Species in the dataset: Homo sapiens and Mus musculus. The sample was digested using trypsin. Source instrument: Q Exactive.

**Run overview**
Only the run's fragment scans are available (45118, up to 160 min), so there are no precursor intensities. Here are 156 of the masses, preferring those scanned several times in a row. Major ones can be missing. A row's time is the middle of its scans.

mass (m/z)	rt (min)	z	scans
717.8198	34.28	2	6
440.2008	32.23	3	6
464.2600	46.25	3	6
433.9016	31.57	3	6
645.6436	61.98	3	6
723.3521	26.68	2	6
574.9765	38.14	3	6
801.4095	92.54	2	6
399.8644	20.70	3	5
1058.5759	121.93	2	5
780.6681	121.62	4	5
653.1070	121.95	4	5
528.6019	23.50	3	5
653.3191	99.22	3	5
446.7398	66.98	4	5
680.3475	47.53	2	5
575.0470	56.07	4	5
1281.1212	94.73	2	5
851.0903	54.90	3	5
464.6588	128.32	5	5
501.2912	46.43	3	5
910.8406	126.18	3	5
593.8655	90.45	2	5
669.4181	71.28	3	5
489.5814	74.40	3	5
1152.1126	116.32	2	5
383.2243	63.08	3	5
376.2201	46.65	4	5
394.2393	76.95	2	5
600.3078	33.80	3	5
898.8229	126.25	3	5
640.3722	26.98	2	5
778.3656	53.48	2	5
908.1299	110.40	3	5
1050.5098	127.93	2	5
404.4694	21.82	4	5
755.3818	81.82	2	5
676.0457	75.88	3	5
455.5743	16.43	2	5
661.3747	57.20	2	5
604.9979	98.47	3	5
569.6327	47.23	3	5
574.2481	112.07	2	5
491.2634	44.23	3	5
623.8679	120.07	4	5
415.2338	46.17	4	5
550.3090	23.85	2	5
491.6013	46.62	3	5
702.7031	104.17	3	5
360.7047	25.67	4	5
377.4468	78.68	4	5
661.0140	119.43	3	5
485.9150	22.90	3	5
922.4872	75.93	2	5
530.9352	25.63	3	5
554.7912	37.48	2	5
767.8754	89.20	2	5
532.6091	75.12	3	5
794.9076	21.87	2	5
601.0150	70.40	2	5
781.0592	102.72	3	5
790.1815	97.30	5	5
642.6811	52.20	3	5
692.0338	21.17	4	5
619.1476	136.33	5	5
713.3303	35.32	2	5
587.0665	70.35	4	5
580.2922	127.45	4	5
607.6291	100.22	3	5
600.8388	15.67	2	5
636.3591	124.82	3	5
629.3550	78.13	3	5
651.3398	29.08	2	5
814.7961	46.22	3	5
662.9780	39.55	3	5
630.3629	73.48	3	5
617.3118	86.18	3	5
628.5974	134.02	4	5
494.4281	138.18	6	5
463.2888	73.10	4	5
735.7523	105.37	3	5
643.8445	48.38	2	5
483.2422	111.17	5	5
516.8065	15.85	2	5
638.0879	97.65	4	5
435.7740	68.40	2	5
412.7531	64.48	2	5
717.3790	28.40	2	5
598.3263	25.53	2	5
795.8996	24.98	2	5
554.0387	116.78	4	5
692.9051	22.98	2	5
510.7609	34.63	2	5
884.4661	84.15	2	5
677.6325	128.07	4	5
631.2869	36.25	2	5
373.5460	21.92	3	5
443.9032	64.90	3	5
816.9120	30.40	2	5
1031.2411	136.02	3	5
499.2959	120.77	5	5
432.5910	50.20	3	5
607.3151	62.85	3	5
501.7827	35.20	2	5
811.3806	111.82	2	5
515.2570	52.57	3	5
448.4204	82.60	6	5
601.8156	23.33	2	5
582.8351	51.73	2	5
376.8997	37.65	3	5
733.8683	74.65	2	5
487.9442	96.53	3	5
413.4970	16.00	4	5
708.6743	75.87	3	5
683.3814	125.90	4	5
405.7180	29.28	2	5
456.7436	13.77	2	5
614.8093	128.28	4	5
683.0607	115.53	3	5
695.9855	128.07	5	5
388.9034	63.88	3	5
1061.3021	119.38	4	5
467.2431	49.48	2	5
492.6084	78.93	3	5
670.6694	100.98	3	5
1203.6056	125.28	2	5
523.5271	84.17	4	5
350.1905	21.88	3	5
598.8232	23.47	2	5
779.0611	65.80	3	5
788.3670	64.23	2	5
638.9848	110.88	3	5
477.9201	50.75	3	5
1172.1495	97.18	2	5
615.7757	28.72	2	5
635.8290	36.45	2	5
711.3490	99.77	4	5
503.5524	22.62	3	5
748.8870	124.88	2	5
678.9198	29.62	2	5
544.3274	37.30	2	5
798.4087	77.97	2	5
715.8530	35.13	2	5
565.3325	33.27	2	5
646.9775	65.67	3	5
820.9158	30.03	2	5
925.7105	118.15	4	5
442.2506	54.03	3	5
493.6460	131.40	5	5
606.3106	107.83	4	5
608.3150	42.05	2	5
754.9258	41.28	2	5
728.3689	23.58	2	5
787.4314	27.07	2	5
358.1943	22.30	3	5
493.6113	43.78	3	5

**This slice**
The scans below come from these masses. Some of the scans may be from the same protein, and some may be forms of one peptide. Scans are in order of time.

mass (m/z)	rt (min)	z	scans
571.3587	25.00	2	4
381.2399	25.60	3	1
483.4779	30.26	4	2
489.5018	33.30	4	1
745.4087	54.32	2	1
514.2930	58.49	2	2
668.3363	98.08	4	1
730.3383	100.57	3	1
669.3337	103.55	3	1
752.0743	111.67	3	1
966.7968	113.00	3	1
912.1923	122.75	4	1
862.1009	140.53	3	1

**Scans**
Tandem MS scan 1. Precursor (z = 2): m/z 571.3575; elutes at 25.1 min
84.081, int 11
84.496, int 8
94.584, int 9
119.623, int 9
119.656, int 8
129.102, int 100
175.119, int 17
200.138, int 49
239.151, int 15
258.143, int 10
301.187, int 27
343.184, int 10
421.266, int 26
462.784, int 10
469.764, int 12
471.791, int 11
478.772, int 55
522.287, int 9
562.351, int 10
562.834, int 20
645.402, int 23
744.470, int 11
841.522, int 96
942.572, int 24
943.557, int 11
Interpretation: AKTPVTLKQR (confidence 99%)
Interpreted peaks: 841.522 (y(7)), 200.138 (b(2)), 301.187 (b(3)), 421.266 (y(7)²⁺), 942.572 (y(8)), 645.402 (y(5)), 175.119 (y(1)), 471.791 (y(8)²⁺), 744.470 (y(6)), 84.081 (imm K-NH3), 562.351 (precursor-H2O²⁺), 462.784 (y(8)-H2O²⁺)

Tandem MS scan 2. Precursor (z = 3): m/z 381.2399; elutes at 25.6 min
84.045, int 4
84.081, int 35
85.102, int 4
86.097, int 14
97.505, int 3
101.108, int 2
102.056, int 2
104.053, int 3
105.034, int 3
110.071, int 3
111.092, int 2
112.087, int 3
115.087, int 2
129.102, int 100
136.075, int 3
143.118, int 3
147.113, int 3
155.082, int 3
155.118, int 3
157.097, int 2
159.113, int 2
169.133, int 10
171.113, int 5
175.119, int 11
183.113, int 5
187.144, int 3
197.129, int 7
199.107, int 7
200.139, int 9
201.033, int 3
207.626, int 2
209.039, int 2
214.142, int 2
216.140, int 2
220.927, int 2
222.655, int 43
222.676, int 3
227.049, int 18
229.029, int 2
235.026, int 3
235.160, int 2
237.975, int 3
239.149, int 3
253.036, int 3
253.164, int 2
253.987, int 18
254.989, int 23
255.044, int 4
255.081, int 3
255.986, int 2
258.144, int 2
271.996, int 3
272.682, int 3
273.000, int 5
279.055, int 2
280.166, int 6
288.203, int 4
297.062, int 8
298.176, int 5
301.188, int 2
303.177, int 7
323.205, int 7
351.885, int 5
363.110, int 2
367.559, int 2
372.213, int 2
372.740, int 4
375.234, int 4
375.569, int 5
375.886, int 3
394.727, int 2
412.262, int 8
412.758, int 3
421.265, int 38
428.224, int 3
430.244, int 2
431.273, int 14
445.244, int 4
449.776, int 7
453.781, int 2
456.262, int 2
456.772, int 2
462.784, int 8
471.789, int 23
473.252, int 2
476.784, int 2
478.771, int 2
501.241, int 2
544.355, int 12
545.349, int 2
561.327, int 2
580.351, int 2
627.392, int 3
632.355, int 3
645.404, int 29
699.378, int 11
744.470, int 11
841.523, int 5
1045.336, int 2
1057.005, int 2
The same neutral mass as scan 1, at another charge. Recurring here: that scan's b(2), b(3), y(1), y(5), y(6), y(7), y(7)²⁺ and y(8)²⁺.
Interpretation: AKTPVTLKQR (confidence 99%)
Interpreted peaks: 421.265 (y(7)²⁺), 84.081 (imm K-NH3), 645.404 (y(5)), 471.789 (y(8)²⁺), 431.273 (y(3)), 86.097 (imm L/I), 544.355 (y(4)), 744.470 (y(6)), 175.119 (y(1)), 200.139 (b(2)), 412.262 (y(7)-H2O²⁺), 462.784 (y(8)-H2O²⁺), 303.177 (y(2)), 323.205 (y(5)²⁺), 280.166 (int. TPV-H2O), 298.176 (int. TPV), 375.569 (precursor-H2O³⁺+i), 183.113 (b(2)-NH3), 841.523 (y(7)), 375.234 (precursor-H2O³⁺), 84.045 (imm Q-NH3), 372.740 (y(6)²⁺), 112.087 (imm R-NH3), 627.392 (y(5)-H2O), 272.682 (y(4)²⁺), 301.188 (b(3)), 216.140 (y(3)²⁺), 101.108 (imm K), 580.351 (b(6)-H2O), 207.626 (y(3)-NH3²⁺)

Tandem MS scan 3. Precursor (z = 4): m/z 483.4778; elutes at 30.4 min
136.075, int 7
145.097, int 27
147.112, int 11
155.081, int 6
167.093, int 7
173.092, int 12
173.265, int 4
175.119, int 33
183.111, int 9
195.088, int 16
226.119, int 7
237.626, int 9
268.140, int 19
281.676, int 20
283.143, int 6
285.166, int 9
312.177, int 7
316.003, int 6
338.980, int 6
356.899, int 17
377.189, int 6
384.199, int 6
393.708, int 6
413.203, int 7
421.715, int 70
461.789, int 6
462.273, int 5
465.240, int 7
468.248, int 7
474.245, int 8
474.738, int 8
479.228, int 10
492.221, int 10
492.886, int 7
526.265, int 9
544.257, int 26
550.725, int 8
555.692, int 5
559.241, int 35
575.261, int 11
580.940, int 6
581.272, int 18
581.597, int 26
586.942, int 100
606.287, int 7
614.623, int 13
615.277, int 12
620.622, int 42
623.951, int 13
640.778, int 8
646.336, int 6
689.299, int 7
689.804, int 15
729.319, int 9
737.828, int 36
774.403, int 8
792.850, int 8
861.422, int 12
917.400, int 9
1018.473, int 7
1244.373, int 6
Interpretation: ATQRPPYC(cam)DGTHRSER (confidence 99%)
Interpreted peaks: 586.942 (y(14)³⁺), 421.715 (y(7)²⁺), 620.622 (y(15)³⁺), 737.828 (y(12)²⁺), 559.241 (y(9)²⁺), 175.119 (y(1)), 145.097 (a(2)), 544.257 (y(13)³⁺), 173.092 (b(2)), 615.277 (b(11)-H2O²⁺), 479.228 (y(8)²⁺), 492.221 (y(12)³⁺), 729.319 (y(12)-NH3²⁺), 285.166 (int. QR), 640.778 (y(10)²⁺), 550.725 (y(9)-NH3²⁺), 689.299 (y(11)²⁺), 413.203 (y(7)-NH3²⁺), 136.075 (imm Y), 384.199 (y(6)-H2O²⁺), 155.081 (b(2)-H2O), 283.143 (b(3)-H2O)

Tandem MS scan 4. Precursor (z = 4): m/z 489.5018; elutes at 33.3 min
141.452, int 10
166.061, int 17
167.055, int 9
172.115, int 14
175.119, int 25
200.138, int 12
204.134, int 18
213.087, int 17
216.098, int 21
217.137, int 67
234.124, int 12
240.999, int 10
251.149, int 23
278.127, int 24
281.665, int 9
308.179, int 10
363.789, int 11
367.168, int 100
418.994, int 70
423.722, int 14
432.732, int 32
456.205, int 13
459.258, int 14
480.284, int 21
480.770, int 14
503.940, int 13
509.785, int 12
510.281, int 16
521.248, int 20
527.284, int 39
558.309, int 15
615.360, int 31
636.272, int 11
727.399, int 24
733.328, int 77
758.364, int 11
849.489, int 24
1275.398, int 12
Interpretation: SQPDPVDTPTSSKPQSKR (confidence 90%)
Interpreted peaks: 615.360 (y(5)), 175.119 (y(1)), 216.098 (b(2)), 558.309 (y(10)²⁺), 459.258 (y(8)²⁺), 509.785 (y(9)²⁺), 308.179 (y(5)²⁺)

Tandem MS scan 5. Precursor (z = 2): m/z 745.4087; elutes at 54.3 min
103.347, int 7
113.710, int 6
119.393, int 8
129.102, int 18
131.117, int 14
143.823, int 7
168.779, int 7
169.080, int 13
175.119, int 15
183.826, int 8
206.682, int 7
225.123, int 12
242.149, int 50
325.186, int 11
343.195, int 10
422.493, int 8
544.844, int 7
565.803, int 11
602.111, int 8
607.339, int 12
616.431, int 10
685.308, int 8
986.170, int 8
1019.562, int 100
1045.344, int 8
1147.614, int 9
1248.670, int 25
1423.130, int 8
Interpretation: AVATQQRGAVFVDK (confidence 90%)
Interpreted peaks: 1019.562 (y(9)), 242.149 (b(3)), 1248.670 (y(11)), 129.102 (y(1)-H2O), 607.339 (y(5)), 565.803 (y(10)-NH3²⁺), 325.186 (b(4)-H2O), 343.195 (b(4)), 1147.614 (y(10))

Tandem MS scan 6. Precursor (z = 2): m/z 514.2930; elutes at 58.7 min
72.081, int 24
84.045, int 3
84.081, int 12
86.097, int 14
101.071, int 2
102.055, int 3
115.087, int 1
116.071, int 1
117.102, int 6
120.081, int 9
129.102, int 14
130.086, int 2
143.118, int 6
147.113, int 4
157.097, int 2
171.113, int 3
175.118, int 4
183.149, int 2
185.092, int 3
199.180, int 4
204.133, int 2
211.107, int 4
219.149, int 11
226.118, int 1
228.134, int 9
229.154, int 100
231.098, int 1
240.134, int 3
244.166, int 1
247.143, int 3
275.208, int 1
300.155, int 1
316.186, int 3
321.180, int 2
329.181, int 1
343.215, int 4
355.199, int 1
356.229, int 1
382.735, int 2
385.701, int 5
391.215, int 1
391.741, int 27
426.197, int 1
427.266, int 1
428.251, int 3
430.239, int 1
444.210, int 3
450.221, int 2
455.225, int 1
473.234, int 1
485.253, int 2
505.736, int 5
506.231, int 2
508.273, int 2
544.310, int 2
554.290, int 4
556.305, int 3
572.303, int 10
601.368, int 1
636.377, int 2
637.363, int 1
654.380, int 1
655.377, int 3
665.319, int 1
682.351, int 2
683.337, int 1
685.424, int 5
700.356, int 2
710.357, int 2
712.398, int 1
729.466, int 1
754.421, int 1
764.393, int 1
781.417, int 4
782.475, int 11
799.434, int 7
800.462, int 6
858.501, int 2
Interpretation: VQKAEVGSPL (confidence 99%)
Interpreted peaks: 229.154 (y(2)), 72.081 (imm V), 86.097 (imm L/I), 129.102 (int. VG-CO), 84.081 (imm K-NH3), 228.134 (b(2)), 799.434 (b(8)), 211.107 (b(2)-NH3), 781.417 (b(8)-H2O), 102.055 (imm E), 316.186 (y(3)), 556.305 (b(5)), 655.377 (b(6)), 185.092 (int. SP), 428.251 (int. KAEV), 84.045 (imm E-H2O), 101.071 (imm Q), 157.097 (int. VG), 427.266 (b(4)), 355.199 (y(4)-H2O), 391.215 (b(8)-H2O²⁺), 356.229 (b(3)), 637.363 (b(6)-H2O), 300.155 (int. AEV), 329.181 (int. KAE), 712.398 (b(7))

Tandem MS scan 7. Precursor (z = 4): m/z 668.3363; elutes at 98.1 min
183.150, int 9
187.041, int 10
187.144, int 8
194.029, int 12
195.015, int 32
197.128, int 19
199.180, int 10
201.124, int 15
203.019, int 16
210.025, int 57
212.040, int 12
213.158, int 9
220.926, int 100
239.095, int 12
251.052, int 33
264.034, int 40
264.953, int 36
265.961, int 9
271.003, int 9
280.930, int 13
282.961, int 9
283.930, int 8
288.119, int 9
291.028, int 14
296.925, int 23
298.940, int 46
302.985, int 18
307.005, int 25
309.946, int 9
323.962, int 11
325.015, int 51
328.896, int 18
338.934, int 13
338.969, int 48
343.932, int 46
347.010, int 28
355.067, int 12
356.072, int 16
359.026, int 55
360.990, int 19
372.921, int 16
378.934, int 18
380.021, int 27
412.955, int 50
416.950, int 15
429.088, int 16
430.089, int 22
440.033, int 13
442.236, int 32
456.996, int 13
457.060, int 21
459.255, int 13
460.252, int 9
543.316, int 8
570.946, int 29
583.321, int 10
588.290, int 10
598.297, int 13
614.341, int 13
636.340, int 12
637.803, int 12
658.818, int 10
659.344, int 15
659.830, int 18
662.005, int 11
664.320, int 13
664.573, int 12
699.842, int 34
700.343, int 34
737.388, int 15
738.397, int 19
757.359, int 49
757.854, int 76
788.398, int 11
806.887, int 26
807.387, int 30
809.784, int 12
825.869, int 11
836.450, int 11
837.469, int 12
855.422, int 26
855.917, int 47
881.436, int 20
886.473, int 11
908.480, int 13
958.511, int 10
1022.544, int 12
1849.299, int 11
Interpretation: ASEVLKSSGVPVDGFYTEEVRQ(deam)GGR via the M+2 peak (confidence 65%) / ASEVLKSSGVPVDGFYTEEVRQGGR via the M+3 peak (confidence 10%)
Either deamidation, or the instrument picked a heavier isotope.
Interpreted peaks (best match): 757.854 (y(13)²⁺), 855.917 (y(15)²⁺), 700.343 (y(12)²⁺), 807.387 (y(14)²⁺), 570.946 (y(15)³⁺), 737.388 (b(15)²⁺), 598.297 (y(10)²⁺), 958.511 (b(10)), 288.119 (b(3))

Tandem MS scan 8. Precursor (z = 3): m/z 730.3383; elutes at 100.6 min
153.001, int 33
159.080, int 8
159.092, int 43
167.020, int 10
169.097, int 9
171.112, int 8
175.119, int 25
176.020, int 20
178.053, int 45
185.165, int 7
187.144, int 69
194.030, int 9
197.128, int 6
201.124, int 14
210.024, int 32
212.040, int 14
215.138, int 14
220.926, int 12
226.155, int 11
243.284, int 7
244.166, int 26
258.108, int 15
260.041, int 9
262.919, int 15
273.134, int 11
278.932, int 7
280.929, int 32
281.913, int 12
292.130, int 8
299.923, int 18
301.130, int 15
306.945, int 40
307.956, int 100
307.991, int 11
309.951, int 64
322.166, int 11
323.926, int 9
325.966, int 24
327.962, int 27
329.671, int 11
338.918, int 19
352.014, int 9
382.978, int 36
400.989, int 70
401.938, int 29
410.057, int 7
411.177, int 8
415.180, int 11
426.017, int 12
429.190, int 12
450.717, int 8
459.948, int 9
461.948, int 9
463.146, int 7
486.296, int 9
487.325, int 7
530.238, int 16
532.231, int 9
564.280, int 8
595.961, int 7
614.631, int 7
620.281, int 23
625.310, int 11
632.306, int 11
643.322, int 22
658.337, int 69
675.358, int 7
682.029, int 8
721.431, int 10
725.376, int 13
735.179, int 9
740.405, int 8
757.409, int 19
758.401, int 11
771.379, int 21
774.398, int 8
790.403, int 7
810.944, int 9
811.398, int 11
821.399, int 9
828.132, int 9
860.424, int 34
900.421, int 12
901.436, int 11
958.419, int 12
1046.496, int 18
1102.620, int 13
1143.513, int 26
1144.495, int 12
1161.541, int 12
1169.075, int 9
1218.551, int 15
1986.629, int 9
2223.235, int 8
Interpretation: HYQTIQEAGDWCVPSTEPK (confidence 99%)
Interpreted peaks: 658.337 (y(6)), 159.092 (imm W), 860.424 (y(8)), 244.166 (y(2)), 1143.513 (b(10)), 643.322 (b(5)), 771.379 (b(6)), 757.409 (y(7)), 1046.496 (y(9)), 530.238 (b(4)), 1218.551 (y(11)), 258.108 (int. EAG), 301.130 (b(2)), 429.190 (b(3)), 1144.495 (y(10)-NH3), 900.421 (b(7)), 1161.541 (y(10)), 329.671 (y(6)²⁺), 625.310 (b(5)-H2O), 273.134 (a(2)), 226.155 (y(2)-H2O), 322.166 (b(5)²⁺), 821.399 (y(15)-H2O²⁺), 450.717 (b(7)²⁺), 411.177 (b(3)-H2O)

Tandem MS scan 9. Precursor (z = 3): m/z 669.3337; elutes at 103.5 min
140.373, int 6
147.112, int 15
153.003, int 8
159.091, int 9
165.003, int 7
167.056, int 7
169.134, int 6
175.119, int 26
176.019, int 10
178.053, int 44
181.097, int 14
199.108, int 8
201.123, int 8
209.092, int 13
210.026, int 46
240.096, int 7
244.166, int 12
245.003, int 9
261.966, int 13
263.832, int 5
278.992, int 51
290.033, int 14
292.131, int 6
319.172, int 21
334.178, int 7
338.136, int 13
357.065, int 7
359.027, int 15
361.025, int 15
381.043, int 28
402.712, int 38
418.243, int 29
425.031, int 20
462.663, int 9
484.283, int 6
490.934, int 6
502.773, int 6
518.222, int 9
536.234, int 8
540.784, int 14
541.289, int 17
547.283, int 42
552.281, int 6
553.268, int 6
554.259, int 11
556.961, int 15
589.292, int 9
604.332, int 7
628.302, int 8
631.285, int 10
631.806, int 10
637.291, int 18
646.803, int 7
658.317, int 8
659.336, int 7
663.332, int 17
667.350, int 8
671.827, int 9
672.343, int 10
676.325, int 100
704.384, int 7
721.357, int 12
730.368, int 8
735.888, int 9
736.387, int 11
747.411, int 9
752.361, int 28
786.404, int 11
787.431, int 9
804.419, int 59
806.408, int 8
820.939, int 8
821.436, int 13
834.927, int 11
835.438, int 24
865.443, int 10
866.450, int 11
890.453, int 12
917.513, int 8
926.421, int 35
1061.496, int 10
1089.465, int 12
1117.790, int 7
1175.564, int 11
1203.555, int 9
Interpretation: (pyro)-QPEPTKFDYLKEEVGSR (confidence 99%)
Interpreted peaks: 676.325 (y(6)), 804.419 (y(7)), 547.283 (y(5)), 402.712 (y(7)²⁺), 926.421 (b(8)), 418.243 (y(4)), 752.361 (int. PTKFDY), 175.119 (y(1)), 319.172 (y(3)), 541.289 (y(9)²⁺+i), 663.332 (precursor-H2O³⁺), 181.097 (a(2)), 540.784 (y(9)²⁺), 209.092 (b(2)), 338.136 (b(3)), 721.357 (b(12)-H2O²⁺), 890.453 (y(15)-H2O²⁺), 554.259 (int. KFDY), 834.927 (y(14)²⁺), 786.404 (y(13)²⁺), 736.387 (y(12)²⁺+i), 735.888 (y(12)²⁺), 671.827 (y(11)²⁺), 589.292 (y(10)-H2O²⁺), 518.222 (b(5)-H2O), 199.108 (int. PT), 730.368 (b(12)²⁺), 917.513 (y(8)), 658.317 (y(6)-H2O), 536.234 (b(5))

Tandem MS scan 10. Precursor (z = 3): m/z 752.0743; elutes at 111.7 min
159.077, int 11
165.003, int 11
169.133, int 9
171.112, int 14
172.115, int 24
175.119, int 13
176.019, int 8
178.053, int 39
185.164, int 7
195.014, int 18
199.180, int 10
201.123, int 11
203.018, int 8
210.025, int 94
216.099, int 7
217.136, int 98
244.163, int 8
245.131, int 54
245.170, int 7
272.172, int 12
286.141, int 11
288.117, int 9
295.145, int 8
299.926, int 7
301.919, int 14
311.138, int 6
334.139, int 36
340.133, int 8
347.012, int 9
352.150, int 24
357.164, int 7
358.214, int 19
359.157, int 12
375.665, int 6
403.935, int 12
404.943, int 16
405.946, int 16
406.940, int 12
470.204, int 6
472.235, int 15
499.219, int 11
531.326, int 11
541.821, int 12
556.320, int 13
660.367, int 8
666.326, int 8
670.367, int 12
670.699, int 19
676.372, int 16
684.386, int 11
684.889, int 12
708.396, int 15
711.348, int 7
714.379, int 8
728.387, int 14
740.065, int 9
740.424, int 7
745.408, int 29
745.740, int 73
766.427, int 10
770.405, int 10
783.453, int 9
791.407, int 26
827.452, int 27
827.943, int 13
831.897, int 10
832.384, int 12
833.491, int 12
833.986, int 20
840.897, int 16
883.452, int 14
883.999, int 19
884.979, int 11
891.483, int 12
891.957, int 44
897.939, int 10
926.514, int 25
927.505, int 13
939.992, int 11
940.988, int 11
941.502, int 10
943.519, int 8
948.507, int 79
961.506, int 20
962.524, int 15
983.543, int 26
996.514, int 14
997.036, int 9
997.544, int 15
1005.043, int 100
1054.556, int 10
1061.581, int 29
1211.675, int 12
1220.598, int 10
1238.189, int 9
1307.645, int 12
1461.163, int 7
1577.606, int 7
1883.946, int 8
Interpretation: MLLIENLRESQPYRYTVK via the M+1 peak (confidence 90%)
Interpreted peaks: 1005.043 (y(16)²⁺), 217.136 (a(2)), 948.507 (y(15)²⁺), 745.740 (precursor-H2O³⁺), 245.131 (b(2)), 891.957 (y(14)²⁺), 1061.581 (y(17)²⁺), 827.452 (y(13)²⁺), 926.514 (y(7)), 358.214 (b(3)), 670.699 (y(16)³⁺+i), 883.452 (y(14)-NH3²⁺), 996.514 (y(16)-NH3²⁺), 670.367 (y(16)³⁺), 939.992 (y(15)-NH3²⁺), 1054.556 (y(8)), 770.405 (y(12)²⁺), 714.379 (b(6))

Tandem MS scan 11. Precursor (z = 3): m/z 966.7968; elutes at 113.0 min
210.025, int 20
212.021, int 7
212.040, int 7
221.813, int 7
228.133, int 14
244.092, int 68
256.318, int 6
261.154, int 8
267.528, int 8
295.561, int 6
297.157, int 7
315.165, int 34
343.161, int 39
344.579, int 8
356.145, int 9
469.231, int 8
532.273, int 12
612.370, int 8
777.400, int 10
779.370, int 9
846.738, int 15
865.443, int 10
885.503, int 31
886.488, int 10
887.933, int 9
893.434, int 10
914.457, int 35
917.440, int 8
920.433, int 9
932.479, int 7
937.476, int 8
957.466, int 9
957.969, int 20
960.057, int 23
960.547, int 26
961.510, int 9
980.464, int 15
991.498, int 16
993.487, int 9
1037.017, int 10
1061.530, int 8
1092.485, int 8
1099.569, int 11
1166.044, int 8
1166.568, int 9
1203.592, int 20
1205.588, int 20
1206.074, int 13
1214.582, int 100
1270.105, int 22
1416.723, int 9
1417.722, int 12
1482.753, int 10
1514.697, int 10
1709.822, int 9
Interpretation: DAGVQPEEISYINAHATSTPLGDAAENK (confidence 90%)
Interpreted peaks: 1214.582 (y(23)²⁺), 244.092 (b(3)), 343.161 (b(4)), 914.457 (y(9)), 315.165 (a(4)), 1270.105 (y(24)-NH3²⁺), 1205.588 (y(23)-H2O²⁺), 1203.592 (y(12)), 980.464 (y(19)²⁺), 228.133 (int. VQ), 1206.074 (y(23)-NH3²⁺), 532.273 (y(5)), 1037.017 (y(20)²⁺), 356.145 (int. PEE), 1709.822 (y(17)), 1166.044 (y(22)²⁺), 261.154 (y(2)), 469.231 (int. PEEI)

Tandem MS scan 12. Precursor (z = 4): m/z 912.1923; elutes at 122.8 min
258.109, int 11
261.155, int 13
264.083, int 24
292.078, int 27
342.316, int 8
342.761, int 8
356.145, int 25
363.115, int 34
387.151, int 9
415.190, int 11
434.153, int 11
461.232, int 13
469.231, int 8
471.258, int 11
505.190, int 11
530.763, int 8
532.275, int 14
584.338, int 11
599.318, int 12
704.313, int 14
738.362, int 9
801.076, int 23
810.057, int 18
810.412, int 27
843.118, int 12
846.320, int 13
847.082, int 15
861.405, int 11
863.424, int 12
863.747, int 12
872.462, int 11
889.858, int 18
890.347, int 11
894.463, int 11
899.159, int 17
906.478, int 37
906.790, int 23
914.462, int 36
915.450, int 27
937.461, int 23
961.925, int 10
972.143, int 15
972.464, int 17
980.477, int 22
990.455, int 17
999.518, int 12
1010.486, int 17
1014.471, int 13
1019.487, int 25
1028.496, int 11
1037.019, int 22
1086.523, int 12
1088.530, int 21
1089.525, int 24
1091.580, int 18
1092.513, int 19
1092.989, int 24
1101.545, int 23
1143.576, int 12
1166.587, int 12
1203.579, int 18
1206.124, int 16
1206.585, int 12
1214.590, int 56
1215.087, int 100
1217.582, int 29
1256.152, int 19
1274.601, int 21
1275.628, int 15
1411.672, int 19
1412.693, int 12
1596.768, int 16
Interpretation: C(cam)MAAALKDAGVQPEEISYINAHATSTPLGDAAENK via the M+2 peak (confidence 98%)
Interpreted peaks: 1215.087 (y(23)²⁺+i), 1214.590 (y(23)²⁺), 914.462 (y(9)), 363.115 (b(3)), 292.078 (b(2)), 356.145 (int. PEE), 1089.525 (b(11)+i), 264.083 (a(2)), 1101.545 (y(21)²⁺), 980.477 (y(19)²⁺), 1037.019 (y(20)²⁺), 1274.601 (y(13)), 1088.530 (b(11)), 1092.513 (y(21)-H2O²⁺), 1411.672 (y(14)), 1203.579 (y(12)), 810.057 (y(23)³⁺), 1596.768 (y(16)), 532.275 (y(5)), 704.313 (y(7)), 261.155 (y(2)), 461.232 (y(4)), 258.109 (int. DAA), 434.153 (b(4)), 1028.496 (y(20)-NH3²⁺), 505.190 (b(5)), 861.405 (b(8)), 387.151 (int. DAAE), 469.231 (int. PEEI)

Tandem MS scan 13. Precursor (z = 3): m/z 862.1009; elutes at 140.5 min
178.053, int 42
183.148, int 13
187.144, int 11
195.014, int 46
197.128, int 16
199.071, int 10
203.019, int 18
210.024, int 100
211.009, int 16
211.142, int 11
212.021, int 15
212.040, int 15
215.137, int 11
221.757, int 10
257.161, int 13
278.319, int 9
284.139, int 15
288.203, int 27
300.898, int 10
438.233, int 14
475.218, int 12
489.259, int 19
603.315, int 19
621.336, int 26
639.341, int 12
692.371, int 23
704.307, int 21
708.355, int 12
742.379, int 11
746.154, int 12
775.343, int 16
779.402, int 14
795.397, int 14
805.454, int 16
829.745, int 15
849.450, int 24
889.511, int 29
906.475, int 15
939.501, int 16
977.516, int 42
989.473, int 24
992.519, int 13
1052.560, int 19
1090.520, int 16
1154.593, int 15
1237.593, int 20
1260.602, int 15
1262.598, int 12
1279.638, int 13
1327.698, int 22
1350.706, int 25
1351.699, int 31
Interpretation: GATGHLLGAAGAVEAAFTTLACYYQK (confidence 90%)
Interpreted peaks: 977.516 (b(12)), 989.473 (y(8)), 849.450 (b(10)), 704.307 (y(5)), 1237.593 (y(10)), 489.259 (b(12)²⁺), 603.315 (b(14)²⁺), 775.343 (y(6)), 1090.520 (y(9)), 906.475 (b(11)), 438.233 (y(3)), 257.161 (y(2)-H2O)

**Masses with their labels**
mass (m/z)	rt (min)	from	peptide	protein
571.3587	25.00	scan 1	AKTPVTLKQR	TMPO
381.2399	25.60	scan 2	AKTPVTLKQR	TMPO
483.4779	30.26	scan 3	ATQRPPYC(cam)DGTHRSER	CISD3
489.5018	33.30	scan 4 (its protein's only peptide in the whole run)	SQPDPVDTPTSSKPQSKR	MKI67 (rests on one peptide)
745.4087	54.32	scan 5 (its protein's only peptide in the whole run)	AVATQQRGAVFVDK	TRAPPC12 (rests on one peptide)
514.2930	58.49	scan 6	VQKAEVGSPL	CISD3
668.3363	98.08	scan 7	ASEVLKSSGVPVDGFYTEEVRQ(deam)GGR via the M+2 peak (uncertain)	NTPCR, if the peptide is right
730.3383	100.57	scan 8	HYQTIQEAGDWCVPSTEPK	PDK2
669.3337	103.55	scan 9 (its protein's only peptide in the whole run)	(pyro)-QPEPTKFDYLKEEVGSR	NDUFAF5 (rests on one peptide)
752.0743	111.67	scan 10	MLLIENLRESQPYRYTVK via the M+1 peak	ITGB4
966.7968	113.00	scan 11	DAGVQPEEISYINAHATSTPLGDAAENK	OXSM
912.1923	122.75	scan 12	C(cam)MAAALKDAGVQPEEISYINAHATSTPLGDAAENK via the M+2 peak	OXSM
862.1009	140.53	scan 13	GATGHLLGAAGAVEAAFTTLACYYQK	OXSM

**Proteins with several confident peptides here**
- Scans 3 and 6: 2 peptides of CDGSH iron-sulfur domain-containing protein 3, mitochondrial (CISD3, P0C7P0). These scans cover residues 102-127 of its 127 residues.
- Scans 11, 12 and 13: 3 peptides of 3-oxoacyl-[acyl-carrier-protein] synthase, mitochondrial (OXSM, Q9NWU1). These scans cover residues 327-361 and 381-406 of its 459 residues.